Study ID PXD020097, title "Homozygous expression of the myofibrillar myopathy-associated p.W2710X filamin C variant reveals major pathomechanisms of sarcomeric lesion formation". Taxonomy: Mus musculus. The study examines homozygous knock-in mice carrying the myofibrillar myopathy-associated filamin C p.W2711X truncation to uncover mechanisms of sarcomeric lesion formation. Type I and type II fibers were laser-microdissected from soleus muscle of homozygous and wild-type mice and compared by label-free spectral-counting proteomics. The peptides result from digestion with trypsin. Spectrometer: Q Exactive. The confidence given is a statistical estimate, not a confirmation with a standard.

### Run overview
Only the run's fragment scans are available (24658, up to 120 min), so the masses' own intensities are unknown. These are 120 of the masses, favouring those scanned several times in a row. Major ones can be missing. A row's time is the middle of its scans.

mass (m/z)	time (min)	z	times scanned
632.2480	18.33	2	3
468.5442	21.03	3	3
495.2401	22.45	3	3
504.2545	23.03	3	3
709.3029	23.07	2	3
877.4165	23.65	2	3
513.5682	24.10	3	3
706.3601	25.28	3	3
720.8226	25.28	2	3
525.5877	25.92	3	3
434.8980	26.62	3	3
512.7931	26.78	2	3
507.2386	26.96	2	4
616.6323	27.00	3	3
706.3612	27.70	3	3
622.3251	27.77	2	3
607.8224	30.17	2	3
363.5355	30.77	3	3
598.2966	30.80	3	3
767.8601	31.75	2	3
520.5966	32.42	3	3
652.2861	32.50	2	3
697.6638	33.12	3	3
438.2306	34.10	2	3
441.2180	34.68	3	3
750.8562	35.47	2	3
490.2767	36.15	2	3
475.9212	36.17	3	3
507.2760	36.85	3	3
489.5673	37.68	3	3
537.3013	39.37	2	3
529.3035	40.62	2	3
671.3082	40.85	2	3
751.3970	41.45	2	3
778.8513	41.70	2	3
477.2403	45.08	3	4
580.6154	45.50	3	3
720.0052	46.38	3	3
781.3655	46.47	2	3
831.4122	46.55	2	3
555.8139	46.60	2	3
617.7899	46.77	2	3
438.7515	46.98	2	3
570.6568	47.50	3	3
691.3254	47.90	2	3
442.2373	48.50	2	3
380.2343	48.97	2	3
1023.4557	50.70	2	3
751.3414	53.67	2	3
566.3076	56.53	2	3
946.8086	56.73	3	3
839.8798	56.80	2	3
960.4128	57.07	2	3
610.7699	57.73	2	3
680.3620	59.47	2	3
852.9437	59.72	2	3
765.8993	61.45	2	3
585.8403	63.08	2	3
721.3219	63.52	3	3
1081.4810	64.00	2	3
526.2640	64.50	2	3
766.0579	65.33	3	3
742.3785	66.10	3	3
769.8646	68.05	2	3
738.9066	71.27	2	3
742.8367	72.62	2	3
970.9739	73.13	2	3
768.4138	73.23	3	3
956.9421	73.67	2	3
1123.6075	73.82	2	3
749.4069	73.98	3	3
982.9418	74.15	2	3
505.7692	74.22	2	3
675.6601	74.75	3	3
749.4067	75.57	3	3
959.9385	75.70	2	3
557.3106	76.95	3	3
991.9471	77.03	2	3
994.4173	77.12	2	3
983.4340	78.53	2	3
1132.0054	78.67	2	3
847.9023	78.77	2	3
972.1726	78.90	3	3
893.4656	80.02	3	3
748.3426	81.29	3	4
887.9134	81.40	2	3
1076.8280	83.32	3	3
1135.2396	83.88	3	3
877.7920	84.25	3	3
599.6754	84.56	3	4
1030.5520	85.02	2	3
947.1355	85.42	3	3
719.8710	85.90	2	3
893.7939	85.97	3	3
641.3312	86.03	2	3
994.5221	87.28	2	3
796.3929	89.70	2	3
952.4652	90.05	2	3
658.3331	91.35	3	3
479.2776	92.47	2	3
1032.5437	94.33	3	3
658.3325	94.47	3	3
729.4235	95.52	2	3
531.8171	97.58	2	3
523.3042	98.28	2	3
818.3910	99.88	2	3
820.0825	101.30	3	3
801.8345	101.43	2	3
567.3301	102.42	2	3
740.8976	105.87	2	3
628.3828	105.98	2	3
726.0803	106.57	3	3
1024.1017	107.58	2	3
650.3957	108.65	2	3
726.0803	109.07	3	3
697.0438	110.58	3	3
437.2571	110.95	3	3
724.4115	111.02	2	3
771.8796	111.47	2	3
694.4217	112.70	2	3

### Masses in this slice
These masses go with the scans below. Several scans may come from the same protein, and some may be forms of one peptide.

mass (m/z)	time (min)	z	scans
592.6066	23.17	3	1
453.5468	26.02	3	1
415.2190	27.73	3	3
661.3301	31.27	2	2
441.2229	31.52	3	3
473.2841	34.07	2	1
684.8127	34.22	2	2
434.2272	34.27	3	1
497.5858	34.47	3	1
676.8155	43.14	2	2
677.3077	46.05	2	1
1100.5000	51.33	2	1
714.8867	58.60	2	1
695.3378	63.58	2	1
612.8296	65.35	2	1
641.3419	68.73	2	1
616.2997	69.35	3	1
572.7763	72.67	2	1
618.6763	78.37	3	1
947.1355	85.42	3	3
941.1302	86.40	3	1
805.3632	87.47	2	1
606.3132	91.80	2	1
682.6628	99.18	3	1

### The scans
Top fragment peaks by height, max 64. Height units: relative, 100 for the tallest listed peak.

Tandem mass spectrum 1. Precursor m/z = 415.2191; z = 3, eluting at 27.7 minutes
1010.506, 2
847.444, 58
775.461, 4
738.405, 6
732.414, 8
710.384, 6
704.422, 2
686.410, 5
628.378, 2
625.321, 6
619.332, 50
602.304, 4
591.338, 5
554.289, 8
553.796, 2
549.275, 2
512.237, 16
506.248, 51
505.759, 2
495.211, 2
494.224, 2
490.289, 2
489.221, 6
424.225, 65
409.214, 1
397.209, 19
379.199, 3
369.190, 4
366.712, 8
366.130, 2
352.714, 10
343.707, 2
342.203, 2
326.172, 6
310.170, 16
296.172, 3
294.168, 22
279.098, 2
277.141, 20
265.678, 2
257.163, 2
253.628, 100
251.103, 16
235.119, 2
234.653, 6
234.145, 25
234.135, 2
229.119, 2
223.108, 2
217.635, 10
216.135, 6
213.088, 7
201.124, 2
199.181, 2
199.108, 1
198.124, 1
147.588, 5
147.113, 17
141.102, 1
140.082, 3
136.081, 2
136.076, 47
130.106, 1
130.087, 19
Suggested sequence: HRPDLIDYSK 0.99
Source protein: Alpha-actinin-2 (Actn2, Q9JI91)
Peaks accounted for:
130.087	y1-17
136.076	immonium Y
147.113	y1
147.588	b2(2+)
199.108	y3(2+)
201.124	int(DL-28)
213.088	int(PD)
216.135	y2-18
223.108	int(YS-28)
229.119	int(DL)
234.145	y2
251.103	int(YS)
253.628	b4(2+)
277.141	b2-17
279.098	int(DY)
294.168	b2
310.170	b5(2+)
326.172	int(PDL)
342.203	int(DLI)
366.130	int(DYS)
366.712	b6(2+)
369.190	int(RPD)
379.199	y3-18
397.209	y3
409.214	parent-18(3+)
424.225	b7(2+)
489.221	b4-17
494.224	y4-18
495.211	y4-17
505.759	b8(2+)
506.248	b4
512.237	y4
549.275	b9(2+)
553.796	y9(2+)
591.338	a5
602.304	b5-17
619.332	b5
625.321	y5
704.422	a6
732.414	b6
738.405	y6
847.444	b7
1010.506	b8

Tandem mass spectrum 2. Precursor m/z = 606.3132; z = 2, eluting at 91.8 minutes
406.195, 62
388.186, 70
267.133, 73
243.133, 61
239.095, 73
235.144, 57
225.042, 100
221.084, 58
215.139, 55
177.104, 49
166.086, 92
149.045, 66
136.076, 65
Suggested sequence: EIYVITPETF 0.80
Source protein: ATP synthase peripheral stalk subunit b, mitochondrial (Atp5pb, Q9CQQ7), if the peptide is right
Peaks accounted for:
136.076	immonium Y
166.086	y1
215.139	a2
243.133	b2
267.133	y2
388.186	b3-18
406.195	b3

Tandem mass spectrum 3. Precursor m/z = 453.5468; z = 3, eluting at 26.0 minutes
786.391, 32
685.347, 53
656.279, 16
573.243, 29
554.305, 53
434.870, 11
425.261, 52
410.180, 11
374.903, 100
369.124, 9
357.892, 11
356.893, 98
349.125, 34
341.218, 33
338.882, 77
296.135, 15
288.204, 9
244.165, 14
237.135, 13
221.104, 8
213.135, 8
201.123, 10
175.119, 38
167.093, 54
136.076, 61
Suggested sequence: H[Carbamidomethyl]TNYTMEHIR 0.40; or [Carbamidomethyl]-HTNYTMEHIR 0.15; or [Carbamidomethyl]-HTNYTMEHLR 0.15
Source protein: Alpha-actinin-2 (Actn2, Q9JI91) (or a close relative), if the peptide is right
Fragments explained for the first candidate:
136.076	immonium Y
167.093	a1
175.119	y1
213.135	y3(2+)
288.204	y2
296.135	b2
410.180	b3
425.261	y3
554.305	y4
573.243	b4
656.279	b5-18
685.347	y5
786.391	y6

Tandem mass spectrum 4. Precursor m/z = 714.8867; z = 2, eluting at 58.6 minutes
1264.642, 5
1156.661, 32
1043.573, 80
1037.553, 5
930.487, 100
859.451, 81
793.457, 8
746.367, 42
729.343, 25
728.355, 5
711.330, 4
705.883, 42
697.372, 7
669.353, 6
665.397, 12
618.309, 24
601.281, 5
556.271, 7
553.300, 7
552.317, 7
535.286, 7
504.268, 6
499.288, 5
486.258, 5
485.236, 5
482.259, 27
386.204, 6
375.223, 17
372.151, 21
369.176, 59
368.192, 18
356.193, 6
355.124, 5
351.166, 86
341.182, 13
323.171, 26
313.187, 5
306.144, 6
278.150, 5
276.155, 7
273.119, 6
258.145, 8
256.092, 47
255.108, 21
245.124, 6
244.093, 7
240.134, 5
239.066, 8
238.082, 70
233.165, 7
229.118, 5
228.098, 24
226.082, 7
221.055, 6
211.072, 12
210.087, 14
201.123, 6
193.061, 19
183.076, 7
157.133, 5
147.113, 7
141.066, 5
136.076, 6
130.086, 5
Suggested sequence: unassigned

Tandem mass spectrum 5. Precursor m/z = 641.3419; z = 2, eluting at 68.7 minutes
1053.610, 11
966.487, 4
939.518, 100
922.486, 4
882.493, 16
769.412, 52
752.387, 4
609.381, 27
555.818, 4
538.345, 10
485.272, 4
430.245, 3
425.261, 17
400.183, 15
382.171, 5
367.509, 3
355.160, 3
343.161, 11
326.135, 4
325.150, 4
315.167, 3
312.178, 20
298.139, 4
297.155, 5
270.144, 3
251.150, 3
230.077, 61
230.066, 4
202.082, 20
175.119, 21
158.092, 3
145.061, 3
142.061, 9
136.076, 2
Suggested sequence: [Carbamidomethyl]-DGLGLC[Carbamidomethyl]ALIHR 0.65; or D[Carbamidomethyl]GLGLC[Carbamidomethyl]ALIHR 0.05
The peaks do not settle the modification site.
Source protein: Alpha-actinin-2 (Actn2, Q9JI91), if the peptide is right
Fragments explained for the first candidate:
145.061	a1
158.092	y1-17
175.119	y1
202.082	a2
230.077	b2
251.150	int(IH)
312.178	y2
315.167	a3
325.150	b3-18
343.161	b3
382.171	b4-18
400.183	b4
425.261	y3
538.345	y4
609.381	y5
752.387	y6-17
769.412	y6
882.493	y7
922.486	y8-17
939.518	y8

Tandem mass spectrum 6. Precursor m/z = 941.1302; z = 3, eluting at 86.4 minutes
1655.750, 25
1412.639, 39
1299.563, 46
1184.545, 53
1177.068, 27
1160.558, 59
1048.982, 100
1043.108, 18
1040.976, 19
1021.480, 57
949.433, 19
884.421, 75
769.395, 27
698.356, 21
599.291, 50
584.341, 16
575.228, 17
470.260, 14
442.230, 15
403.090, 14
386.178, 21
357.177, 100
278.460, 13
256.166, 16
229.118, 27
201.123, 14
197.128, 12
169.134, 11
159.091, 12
Suggested sequence: VEQIAAIAQELNELDYHDAVNVND[Dehydrated]R 0.85
Source protein: Alpha-actinin-2 (Actn2, Q9JI91)
Peaks accounted for:
201.123	a2
229.118	b2
256.166	int(IAA)
357.177	b3
386.178	y3
442.230	int(EQIA)
470.260	b4
599.291	y5
698.356	y6
769.395	y7
884.421	y8
949.433	y16(2+)
1021.480	y9
1048.982	y18(2+)
1160.558	b21-17(2+)
1184.545	y10
1299.563	y11
1655.750	y14

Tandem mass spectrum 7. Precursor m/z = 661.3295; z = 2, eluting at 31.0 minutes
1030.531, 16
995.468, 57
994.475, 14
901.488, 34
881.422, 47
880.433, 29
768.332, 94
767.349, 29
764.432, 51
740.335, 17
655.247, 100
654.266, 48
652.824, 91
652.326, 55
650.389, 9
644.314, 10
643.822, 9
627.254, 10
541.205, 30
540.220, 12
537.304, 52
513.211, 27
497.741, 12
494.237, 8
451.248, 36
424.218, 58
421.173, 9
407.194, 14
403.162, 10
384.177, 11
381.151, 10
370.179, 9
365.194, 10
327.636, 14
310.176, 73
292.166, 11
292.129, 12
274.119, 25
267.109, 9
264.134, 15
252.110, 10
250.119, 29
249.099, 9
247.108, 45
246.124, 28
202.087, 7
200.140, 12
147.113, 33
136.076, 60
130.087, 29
Suggested sequence: QYEHNIINYK 0.99
Source protein: Alpha-actinin-2 (Actn2, Q9JI91)
Peaks accounted for:
130.087	y1-17
136.076	immonium Y
147.113	y1
249.099	int(EH-18)
252.110	int(HN)
264.134	a2
267.109	int(EH)
274.119	b2-18
292.129	b2
292.166	y2-18
310.176	y2
327.636	b5-18(2+)
365.194	int(HNI)
381.151	int(EHN)
384.177	b6-18(2+)
403.162	b3-18
407.194	y3-17
421.173	b3
424.218	y3
451.248	y7(2+)
494.237	int(EHNI)
497.741	b8-18(2+)
537.304	y4
540.220	b4-18
541.205	b4-17
650.389	y5
652.326	parent-18(2+)
652.824	parent-17(2+)
654.266	b5-18
655.247	b5-17
764.432	y6
767.349	b6-18
768.332	b6-17
880.433	b7-18
881.422	b7-17
901.488	y7
994.475	b8-18
1030.531	y8

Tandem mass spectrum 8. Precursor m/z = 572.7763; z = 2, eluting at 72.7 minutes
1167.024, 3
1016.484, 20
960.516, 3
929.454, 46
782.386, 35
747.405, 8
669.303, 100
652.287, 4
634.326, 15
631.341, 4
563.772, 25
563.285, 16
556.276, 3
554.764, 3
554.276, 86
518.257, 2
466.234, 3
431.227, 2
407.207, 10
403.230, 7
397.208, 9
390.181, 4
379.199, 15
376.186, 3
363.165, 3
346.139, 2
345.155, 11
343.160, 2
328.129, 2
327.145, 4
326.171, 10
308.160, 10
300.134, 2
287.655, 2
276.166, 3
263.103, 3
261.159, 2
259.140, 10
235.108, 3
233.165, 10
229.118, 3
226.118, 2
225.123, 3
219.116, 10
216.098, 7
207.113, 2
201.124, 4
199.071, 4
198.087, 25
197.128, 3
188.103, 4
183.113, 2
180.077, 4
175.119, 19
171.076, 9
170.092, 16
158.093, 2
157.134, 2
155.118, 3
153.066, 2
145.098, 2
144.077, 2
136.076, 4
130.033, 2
Suggested sequence: QSFIDFMTR 0.99
Source protein: Alpha-actinin-2 (Actn2, Q9JI91)
Peaks accounted for:
158.093	y1-17
175.119	y1
188.103	a2
198.087	b2-18
199.071	b2-17
201.124	int(ID-28)
207.113	int(SF-28)
216.098	b2
229.118	int(ID)
233.165	int(FI-28)
235.108	int(SF)
259.140	y2-17
261.159	int(FI)
263.103	int(DF)
276.166	y2
345.155	b3-18
346.139	b3-17
363.165	b3
376.186	int(FID)
390.181	y3-17
407.207	y3
554.276	y4
563.772	parent-18(2+)
669.303	y5
782.386	y6
929.454	y7
1016.484	y8

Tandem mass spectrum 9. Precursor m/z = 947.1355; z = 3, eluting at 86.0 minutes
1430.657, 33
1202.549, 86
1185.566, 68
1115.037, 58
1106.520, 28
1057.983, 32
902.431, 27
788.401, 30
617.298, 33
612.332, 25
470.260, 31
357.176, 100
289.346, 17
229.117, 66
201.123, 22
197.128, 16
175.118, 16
Against scan 6, the neutral mass is about 18.02 Da heavier. The peaks in common include that scan's b2, b3 and b4. Shifted by that mass, divided by the ion's charge: that scan's y5 to 617.298, y8 to 902.431, y10 to 1202.549, y18(2+) to 1057.983.
Suggested sequence: VEQIAAIAQELNELDYHDAVNVNDR 0.90
Source protein: Alpha-actinin-2 (Actn2, Q9JI91)
Peaks accounted for:
175.118	y1
201.123	a2
229.117	b2
357.176	b3
470.260	b4
612.332	b6
617.298	y5
902.431	y8
1057.983	y18(2+)
1185.566	y21(2+)
1202.549	y10
1430.657	y12

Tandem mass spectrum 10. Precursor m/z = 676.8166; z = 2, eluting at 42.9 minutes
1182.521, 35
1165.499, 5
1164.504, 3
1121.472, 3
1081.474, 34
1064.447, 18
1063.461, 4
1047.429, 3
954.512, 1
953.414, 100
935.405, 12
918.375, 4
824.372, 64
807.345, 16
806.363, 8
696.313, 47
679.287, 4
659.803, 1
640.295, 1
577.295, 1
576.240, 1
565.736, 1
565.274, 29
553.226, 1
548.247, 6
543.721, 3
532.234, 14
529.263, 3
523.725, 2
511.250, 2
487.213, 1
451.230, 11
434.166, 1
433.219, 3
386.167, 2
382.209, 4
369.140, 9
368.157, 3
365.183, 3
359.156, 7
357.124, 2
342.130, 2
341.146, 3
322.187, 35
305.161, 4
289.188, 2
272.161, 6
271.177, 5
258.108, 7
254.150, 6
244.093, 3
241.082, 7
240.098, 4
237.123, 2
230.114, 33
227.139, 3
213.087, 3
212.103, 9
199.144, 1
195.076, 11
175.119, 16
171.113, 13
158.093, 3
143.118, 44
Suggested sequence: GITQEQMNEFR 0.99
Source protein: Alpha-actinin-2 (Actn2, Q9JI91)
Peaks accounted for:
143.118	a2
158.093	y1-17
171.113	b2
175.119	y1
212.103	int(TQ-18)
230.114	int(TQ)
240.098	int(QE-18)
244.093	int(NE)
254.150	b3-18
258.108	int(QE)
272.161	b3
305.161	y2-17
322.187	y2
341.146	int(TQE-18)
359.156	int(TQE)
368.157	int(QEQ-18)
382.209	b4-18
386.167	int(QEQ)
433.219	y3-18
451.230	y3
487.213	int(TQEQ)
511.250	b5-18
529.263	b5
532.234	y8-18(2+)
548.247	y4-17
565.274	y4
640.295	b6-17
679.287	y5-17
696.313	y5
806.363	y6-18
807.345	y6-17
824.372	y6
935.405	y7-18
953.414	y7
1063.461	y8-18
1064.447	y8-17
1081.474	y8
1164.504	y9-18
1165.499	y9-17
1182.521	y9

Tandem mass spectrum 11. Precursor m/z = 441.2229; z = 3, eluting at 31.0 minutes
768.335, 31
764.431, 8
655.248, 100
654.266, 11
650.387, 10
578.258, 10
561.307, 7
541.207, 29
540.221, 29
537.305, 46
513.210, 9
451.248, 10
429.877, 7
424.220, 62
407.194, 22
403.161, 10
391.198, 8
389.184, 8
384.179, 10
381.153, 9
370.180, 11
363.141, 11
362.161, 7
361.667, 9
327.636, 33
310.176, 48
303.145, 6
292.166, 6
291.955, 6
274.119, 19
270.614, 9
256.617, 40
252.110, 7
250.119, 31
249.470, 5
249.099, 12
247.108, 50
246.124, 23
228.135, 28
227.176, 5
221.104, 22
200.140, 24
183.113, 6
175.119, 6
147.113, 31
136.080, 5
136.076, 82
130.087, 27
Same neutral mass as scan 7, in a different charge state and at about the same time. Shared peaks include scan 7's y1, y2, y3, y4, y5, y6 and y7(2+).
Suggested sequence: QYEHNIINYK 0.99
Source protein: Alpha-actinin-2 (Actn2, Q9JI91)
Peaks accounted for:
130.087	y1-17
136.076	immonium Y
147.113	y1
200.140	int(NI-28)
227.176	int(II)
228.135	int(NI)
252.110	int(HN)
270.614	b4-18(2+)
274.119	b2-18
292.166	y2-18
310.176	y2
327.636	b5-18(2+)
363.141	int(EHN-18)
381.153	int(EHN)
384.179	b6-18(2+)
391.198	int(INY)
403.161	b3-18
407.194	y3-17
424.220	y3
451.248	y7(2+)
537.305	y4
540.221	b4-18
541.207	b4-17
650.387	y5
654.266	b5-18
655.248	b5-17
764.431	y6
768.335	b6-17

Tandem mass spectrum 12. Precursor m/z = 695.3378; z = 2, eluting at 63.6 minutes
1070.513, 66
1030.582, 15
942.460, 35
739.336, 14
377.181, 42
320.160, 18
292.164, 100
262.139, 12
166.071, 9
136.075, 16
Suggested sequence: K[Formyl]YGASFGEFIDK 0.35
Source protein: ATP synthase peripheral stalk subunit b, mitochondrial (Atp5pb, Q9CQQ7), if the peptide is right
Peaks accounted for:
136.075	immonium Y
262.139	y2
292.164	a2
320.160	b2
377.181	b3
739.336	b7
942.460	y8
1070.513	y10

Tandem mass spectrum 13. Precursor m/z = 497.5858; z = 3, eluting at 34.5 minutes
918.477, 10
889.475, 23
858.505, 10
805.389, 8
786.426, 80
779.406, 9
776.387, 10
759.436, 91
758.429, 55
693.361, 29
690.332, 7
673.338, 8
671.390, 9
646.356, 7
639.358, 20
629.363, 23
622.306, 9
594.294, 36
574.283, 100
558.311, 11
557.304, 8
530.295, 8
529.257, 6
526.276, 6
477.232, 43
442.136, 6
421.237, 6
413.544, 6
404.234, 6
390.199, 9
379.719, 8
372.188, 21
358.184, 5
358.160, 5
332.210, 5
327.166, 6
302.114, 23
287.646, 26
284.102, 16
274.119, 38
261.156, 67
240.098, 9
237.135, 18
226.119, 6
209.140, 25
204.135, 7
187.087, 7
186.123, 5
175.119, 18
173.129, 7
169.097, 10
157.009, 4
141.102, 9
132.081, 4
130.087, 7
Suggested sequence: ISNRPAFMPSEGK[Carbamidomethyl] 0.65; or ISNRPAFMPSE[Carbamidomethyl]GK 0.10
The peaks do not settle the modification site.
Source protein: Alpha-actinin-2 (Actn2, Q9JI91), if the peptide is right
Fragments explained for the first candidate:
173.129	a2
186.123	y1-18
187.087	y3-17(2+)
204.135	y1
261.156	y2
287.646	y5(2+)
358.184	int(SNR)
372.188	y3-18
390.199	y3
477.232	y4
574.283	y5
639.358	b6
758.429	a7
786.426	b7

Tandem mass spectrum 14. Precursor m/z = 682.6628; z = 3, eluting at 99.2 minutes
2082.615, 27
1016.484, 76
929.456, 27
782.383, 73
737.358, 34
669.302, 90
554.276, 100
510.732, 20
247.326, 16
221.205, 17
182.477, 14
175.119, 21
Against scan 8, this peptide measures about 901.43 Da heavier. The peaks in common include scan 8's y1, y4, y5, y6, y7 and y8.
Suggested sequence: PNGQGTVTFQSFIDFMTR 0.90
Source protein: Alpha-actinin-2 (Actn2, Q9JI91)
Peaks accounted for:
175.119	y1
554.276	y4
669.302	y5
737.358	b8-18
782.383	y6
929.456	y7
1016.484	y8

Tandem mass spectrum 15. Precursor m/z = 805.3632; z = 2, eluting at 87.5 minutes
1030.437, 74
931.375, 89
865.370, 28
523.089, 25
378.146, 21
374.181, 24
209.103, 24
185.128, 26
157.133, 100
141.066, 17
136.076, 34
Suggested sequence: AIMTYVSC[Carbamidomethyl]FYHAF 0.90
Source protein: Alpha-actinin-2 (Actn2, Q9JI91) (or a close relative)
Peaks accounted for:
136.076	immonium Y
157.133	a2
185.128	b2
209.103	int(HA)
374.181	y3
931.375	y7
1030.437	y8

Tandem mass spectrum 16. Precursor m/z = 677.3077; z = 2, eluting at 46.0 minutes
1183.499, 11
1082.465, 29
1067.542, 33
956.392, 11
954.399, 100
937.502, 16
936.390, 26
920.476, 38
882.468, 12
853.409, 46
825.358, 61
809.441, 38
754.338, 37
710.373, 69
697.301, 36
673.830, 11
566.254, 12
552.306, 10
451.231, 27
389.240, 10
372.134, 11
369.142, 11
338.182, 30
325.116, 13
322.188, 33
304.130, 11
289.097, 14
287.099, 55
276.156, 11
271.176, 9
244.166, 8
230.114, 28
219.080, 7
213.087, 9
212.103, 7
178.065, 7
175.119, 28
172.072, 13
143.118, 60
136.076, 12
Against scan 10, this peptide measures about 0.98 Da heavier. Recurring here: that scan's y1, y2 and y3. Moved by the same mass: scan 10's y4 to 566.254, y5 to 697.301, y6 to 825.358, y7 to 954.399, y8 to 1082.465.
Suggested sequence: GITQEQMN[Deamidated]EFR 0.99
Source protein: Alpha-actinin-2 (Actn2, Q9JI91)
Peaks accounted for:
143.118	a2
175.119	y1
212.103	int(TQ-18)
230.114	int(TQ)
244.166	a3
322.188	y2
451.231	y3
566.254	y4
697.301	y5
825.358	y6
936.390	y7-18
954.399	y7
1082.465	y8
1183.499	y9

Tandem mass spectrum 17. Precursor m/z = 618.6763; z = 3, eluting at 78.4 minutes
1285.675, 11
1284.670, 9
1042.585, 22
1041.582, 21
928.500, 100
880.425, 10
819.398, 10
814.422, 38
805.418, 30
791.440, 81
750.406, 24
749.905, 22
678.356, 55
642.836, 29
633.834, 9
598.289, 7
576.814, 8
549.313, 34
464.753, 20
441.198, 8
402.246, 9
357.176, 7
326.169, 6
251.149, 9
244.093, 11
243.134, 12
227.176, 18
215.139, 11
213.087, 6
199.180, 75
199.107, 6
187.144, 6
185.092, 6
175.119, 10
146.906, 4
Suggested sequence: LLETIDQLHLEFAK[Formyl]R 0.85
Source protein: Alpha-actinin-2 (Actn2, Q9JI91)
Peaks accounted for:
175.119	y1
187.144	int(TI-28)
199.180	a2
215.139	int(TI)
227.176	b2
243.134	int(LE)
244.093	int(DQ)
251.149	int(LH)
357.176	int(IDQ)
402.246	y3
464.753	y7(2+)
549.313	y4
576.814	y9-17(2+)
633.834	y10-18(2+)
642.836	y10(2+)
678.356	y5
749.905	y12(2+)
750.406	y12(2+) iso1
791.440	y6
805.418	y13-18(2+)
814.422	y13(2+)
928.500	y7
1041.582	y8
1042.585	y8 iso1
1284.670	y10
1285.675	y10 iso1

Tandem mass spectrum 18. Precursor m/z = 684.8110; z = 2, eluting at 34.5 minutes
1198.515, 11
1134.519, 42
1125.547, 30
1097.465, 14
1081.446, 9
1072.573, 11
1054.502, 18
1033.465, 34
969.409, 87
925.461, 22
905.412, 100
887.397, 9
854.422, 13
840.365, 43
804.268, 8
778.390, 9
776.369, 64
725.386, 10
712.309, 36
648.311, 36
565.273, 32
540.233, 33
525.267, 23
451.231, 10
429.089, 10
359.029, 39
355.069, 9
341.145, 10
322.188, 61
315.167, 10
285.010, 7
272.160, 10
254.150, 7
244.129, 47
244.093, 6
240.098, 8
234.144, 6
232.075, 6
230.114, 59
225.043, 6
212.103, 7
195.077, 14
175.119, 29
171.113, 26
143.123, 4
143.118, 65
Relative to scan 10, the neutral mass is about 15.99 Da heavier. The peaks in common include that scan's b2, b3, y1, y2, y3 and y4. Shifted by that mass: that scan's y5 to 712.309, y6 to 840.365, y7 to 969.409, y8 to 1097.465, y9 to 1198.515.
Suggested sequence: GITQEQM[Oxidation]NEFR 0.99
Source protein: Alpha-actinin-2 (Actn2, Q9JI91)
Peaks accounted for:
143.118	a2
171.113	b2
175.119	y1
212.103	int(TQ-18)
230.114	int(TQ)
244.093	int(NE)
254.150	b3-18
272.160	b3
322.188	y2
451.231	y3
540.233	y8-18(2+)
565.273	y4
648.311	y5-64
712.309	y5
776.369	y6-64
840.365	y6
905.412	y7-64
969.409	y7
1033.465	y8-64
1097.465	y8
1134.519	y9-64
1198.515	y9

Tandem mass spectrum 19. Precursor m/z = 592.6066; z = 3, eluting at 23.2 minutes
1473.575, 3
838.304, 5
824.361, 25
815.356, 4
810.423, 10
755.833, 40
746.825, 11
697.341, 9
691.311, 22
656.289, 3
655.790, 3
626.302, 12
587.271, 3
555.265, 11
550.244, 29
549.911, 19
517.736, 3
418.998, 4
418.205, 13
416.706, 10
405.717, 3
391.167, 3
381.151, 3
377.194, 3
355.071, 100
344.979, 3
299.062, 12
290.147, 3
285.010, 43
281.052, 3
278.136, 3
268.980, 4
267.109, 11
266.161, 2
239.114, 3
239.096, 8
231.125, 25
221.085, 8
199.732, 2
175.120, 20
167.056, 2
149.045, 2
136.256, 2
Suggested sequence: KHEAFESDLAAHQDR with a sodium ion in place of a proton (+21.982 Da); the site is not settled 0.90
Source protein: Alpha-actinin-2 (Actn2, Q9JI91) (or a close relative)
Peaks accounted for:
175.120	y1
266.161	b2
278.136	y4(2+)
290.147	y2
377.194	b3-18
381.151	int(HQD)
405.717	y7(2+)
418.205	y3
517.736	y9(2+)
549.911	y14(3+)
550.244	y14(3+) iso1
555.265	y4
626.302	y5
655.790	y11(2+)
656.289	y11(2+) iso1
691.311	y12(2+)
697.341	y6
746.825	y13-18(2+)
755.833	y13(2+)
810.423	y7
815.356	y14-18(2+)
824.361	y14(2+)

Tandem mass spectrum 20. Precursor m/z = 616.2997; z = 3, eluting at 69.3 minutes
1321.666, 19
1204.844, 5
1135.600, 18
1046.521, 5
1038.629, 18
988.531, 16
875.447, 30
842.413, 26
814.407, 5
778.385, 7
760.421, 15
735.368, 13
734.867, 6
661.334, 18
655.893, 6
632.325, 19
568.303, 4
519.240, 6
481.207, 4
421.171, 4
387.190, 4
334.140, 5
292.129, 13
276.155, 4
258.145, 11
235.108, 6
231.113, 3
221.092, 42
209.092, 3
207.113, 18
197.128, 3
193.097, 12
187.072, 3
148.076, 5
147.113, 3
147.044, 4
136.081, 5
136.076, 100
Suggested sequence: YGASFGEFIDKLNEEK 0.99
Source protein: ATP synthase peripheral stalk subunit b, mitochondrial (Atp5pb, Q9CQQ7)
Peaks accounted for:
136.076	immonium Y
147.113	y1
187.072	int(GE)
193.097	a2
207.113	int(SF-28)
221.092	b2
235.108	int(SF)
258.145	y2-18
276.155	y2
292.129	b3
334.140	int(FGE)
387.190	y3-18
421.171	int(SFGE)
481.207	int(FGEF)
519.240	y4
568.303	y9(2+)
632.325	y5
661.334	y11(2+)
734.867	y12(2+)
760.421	y6
778.385	y13(2+)
842.413	y15(2+)
875.447	y7
988.531	y8
1135.600	y9
1321.666	y11

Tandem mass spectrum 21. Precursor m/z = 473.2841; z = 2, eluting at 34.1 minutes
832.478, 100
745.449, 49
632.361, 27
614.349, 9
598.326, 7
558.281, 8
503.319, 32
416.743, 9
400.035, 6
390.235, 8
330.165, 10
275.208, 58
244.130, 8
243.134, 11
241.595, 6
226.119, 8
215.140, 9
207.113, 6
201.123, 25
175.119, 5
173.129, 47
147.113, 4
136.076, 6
Suggested sequence: ISLELDKK 0.99
Source protein: Dehydrogenase/reductase SDR family member 7C (Dhrs7c, Q8CHS7)
Peaks accounted for:
147.113	y1
173.129	a2
201.123	b2
215.140	int(LE-28)
243.134	int(LE)
244.130	int(DK)
275.208	y2
330.165	int(SLE)
390.235	y3
416.743	y7(2+)
503.319	y4
614.349	y5-18
632.361	y5
745.449	y6
832.478	y7

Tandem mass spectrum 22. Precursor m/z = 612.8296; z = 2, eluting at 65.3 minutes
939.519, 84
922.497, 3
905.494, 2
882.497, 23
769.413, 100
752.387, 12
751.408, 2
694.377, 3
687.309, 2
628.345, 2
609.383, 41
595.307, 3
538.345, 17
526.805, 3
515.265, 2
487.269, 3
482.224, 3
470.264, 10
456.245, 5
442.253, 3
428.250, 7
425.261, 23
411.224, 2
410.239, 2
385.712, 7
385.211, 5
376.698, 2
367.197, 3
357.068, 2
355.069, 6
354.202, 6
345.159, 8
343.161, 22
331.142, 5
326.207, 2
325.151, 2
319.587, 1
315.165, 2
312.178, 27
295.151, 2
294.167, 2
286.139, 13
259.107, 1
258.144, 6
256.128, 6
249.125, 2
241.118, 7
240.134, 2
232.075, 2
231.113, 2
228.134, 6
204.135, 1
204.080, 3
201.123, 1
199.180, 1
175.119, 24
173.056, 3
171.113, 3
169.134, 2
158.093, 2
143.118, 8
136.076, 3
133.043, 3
Suggested sequence: DGLGLC[Carbamidomethyl]ALIHR 0.99
Source protein: Alpha-actinin-2 (Actn2, Q9JI91)
Peaks accounted for:
133.043	immonium C(cam)
143.118	int(GL-28)
158.093	y1-17
171.113	int(GL)
173.056	b2
175.119	y1
204.080	int(C[Carbamidomethyl]A-28)
228.134	int(GLG)
232.075	int(C[Carbamidomethyl]A)
258.144	a3
286.139	b3
294.167	y2-18
295.151	y2-17
312.178	y2
315.165	a4
325.151	b4-18
331.142	int(GLC[Carbamidomethyl])
343.161	b4
345.159	int(LC[Carbamidomethyl]A)
376.698	y6-17(2+)
385.211	y6(2+)
425.261	y3
428.250	a5
456.245	b5
470.264	y8(2+)
526.805	y9(2+)
538.345	y4
609.383	y5
687.309	b7
752.387	y6-17
769.413	y6
882.497	y7
922.497	y8-17
939.519	y8

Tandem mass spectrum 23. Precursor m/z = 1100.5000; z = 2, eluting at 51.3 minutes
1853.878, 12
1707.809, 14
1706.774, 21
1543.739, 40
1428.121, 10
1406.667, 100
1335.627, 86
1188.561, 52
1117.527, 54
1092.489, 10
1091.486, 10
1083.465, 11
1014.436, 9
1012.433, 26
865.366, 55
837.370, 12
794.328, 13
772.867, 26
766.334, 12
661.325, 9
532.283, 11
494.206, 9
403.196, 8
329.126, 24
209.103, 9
Suggested sequence: VSC[Carbamidomethyl]FYHAFAGAEQAETAANR 0.90
Source protein: Alpha-actinin-2 (Actn2, Q9JI91) (or a close relative)
Peaks accounted for:
209.103	int(HA)
329.126	b3-18
494.206	b4
532.283	y5
661.325	y6
766.334	a6
794.328	b6
837.370	a7
865.366	b7
1012.433	b8
1083.465	b9
1091.486	parent-18(2+)
1117.527	y11
1188.561	y12
1335.627	y13
1406.667	y14
1706.774	y16

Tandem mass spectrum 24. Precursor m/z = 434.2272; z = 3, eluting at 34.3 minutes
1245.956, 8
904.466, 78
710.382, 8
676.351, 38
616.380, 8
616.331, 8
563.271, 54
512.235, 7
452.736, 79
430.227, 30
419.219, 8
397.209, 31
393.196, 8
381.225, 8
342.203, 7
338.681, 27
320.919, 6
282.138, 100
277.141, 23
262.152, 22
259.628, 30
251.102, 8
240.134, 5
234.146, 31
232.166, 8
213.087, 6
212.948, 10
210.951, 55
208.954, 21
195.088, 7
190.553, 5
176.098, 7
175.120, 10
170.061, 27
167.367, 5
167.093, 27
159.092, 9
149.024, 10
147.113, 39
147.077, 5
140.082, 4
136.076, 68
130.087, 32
Compared with scan 1, the neutral mass is about 57.02 Da heavier. Shared peaks include scan 1's y1, y2, y3 and y4. Moved by the same mass, divided by the ion's charge: that scan's b2(2+) to 176.098, b4 to 563.271, b4(2+) to 282.138, b5 to 676.351, b5(2+) to 338.681.
Suggested sequence: [Carbamidomethyl]-HRPDLIDYSK 0.70; or H[Carbamidomethyl]RPDLIDYSK 0.15
The peaks do not settle the modification site.
Source protein: Alpha-actinin-2 (Actn2, Q9JI91)
Fragments explained for the first candidate:
130.087	y1-17
136.076	immonium Y
147.113	y1
167.093	a1
176.098	b2(2+)
195.088	b1
213.087	int(PD)
234.146	y2
251.102	int(YS)
282.138	b4(2+)
338.681	b5(2+)
342.203	int(DLI)
397.209	y3
452.736	b7(2+)
512.235	y4
563.271	b4
676.351	b5
904.466	b7

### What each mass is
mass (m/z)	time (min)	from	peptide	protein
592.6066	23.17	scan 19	KHEAFESDLAAHQDR with a sodium ion in place of a proton (+21.982 Da); the site is not settled	Actn2 (or a close relative)
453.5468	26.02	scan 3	H[Carbamidomethyl]TNYTMEHIR (only a guess)	Actn2 (or a close relative), if the peptide is right
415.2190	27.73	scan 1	HRPDLIDYSK	Actn2
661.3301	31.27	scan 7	QYEHNIINYK	Actn2
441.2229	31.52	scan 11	QYEHNIINYK	Actn2
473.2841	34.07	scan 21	ISLELDKK	Dhrs7c
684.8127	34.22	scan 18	GITQEQM[Oxidation]NEFR	Actn2
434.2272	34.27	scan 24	[Carbamidomethyl]-HRPDLIDYSK (site uncertain)	Actn2
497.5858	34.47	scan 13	ISNRPAFMPSEGK[Carbamidomethyl] (uncertain)	Actn2, if the peptide is right
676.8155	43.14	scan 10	GITQEQMNEFR	Actn2
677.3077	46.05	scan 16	GITQEQMN[Deamidated]EFR	Actn2
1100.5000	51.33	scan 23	VSC[Carbamidomethyl]FYHAFAGAEQAETAANR	Actn2 (or a close relative)
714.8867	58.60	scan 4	no label	-
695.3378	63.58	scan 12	K[Formyl]YGASFGEFIDK (only a guess)	Atp5pb, if the peptide is right
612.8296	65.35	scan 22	DGLGLC[Carbamidomethyl]ALIHR	Actn2
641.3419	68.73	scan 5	[Carbamidomethyl]-DGLGLC[Carbamidomethyl]ALIHR (uncertain)	Actn2, if the peptide is right
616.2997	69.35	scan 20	YGASFGEFIDKLNEEK	Atp5pb
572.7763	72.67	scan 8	QSFIDFMTR	Actn2
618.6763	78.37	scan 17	LLETIDQLHLEFAK[Formyl]R	Actn2
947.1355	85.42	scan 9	VEQIAAIAQELNELDYHDAVNVNDR	Actn2
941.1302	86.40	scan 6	VEQIAAIAQELNELDYHDAVNVND[Dehydrated]R	Actn2
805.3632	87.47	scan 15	AIMTYVSC[Carbamidomethyl]FYHAF	Actn2 (or a close relative)
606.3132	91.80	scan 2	EIYVITPETF (uncertain)	Atp5pb, if the peptide is right
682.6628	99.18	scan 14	PNGQGTVTFQSFIDFMTR	Actn2

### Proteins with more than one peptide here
- Scans 1, 6, 7, 8, 9, 10, 11, 14, 15, 16, 17, 18, 19, 22, 23 and 24: 11 peptides of Alpha-actinin-2 (Actn2, Q9JI91). These scans cover residues 182-202, 244-268, 443-482, 510-524, 680-689, 749-759 and 803-820 of its 894 residues. 3 of the peptides could also come from a close relative. Scans 3, 5 and 13 may belong here too.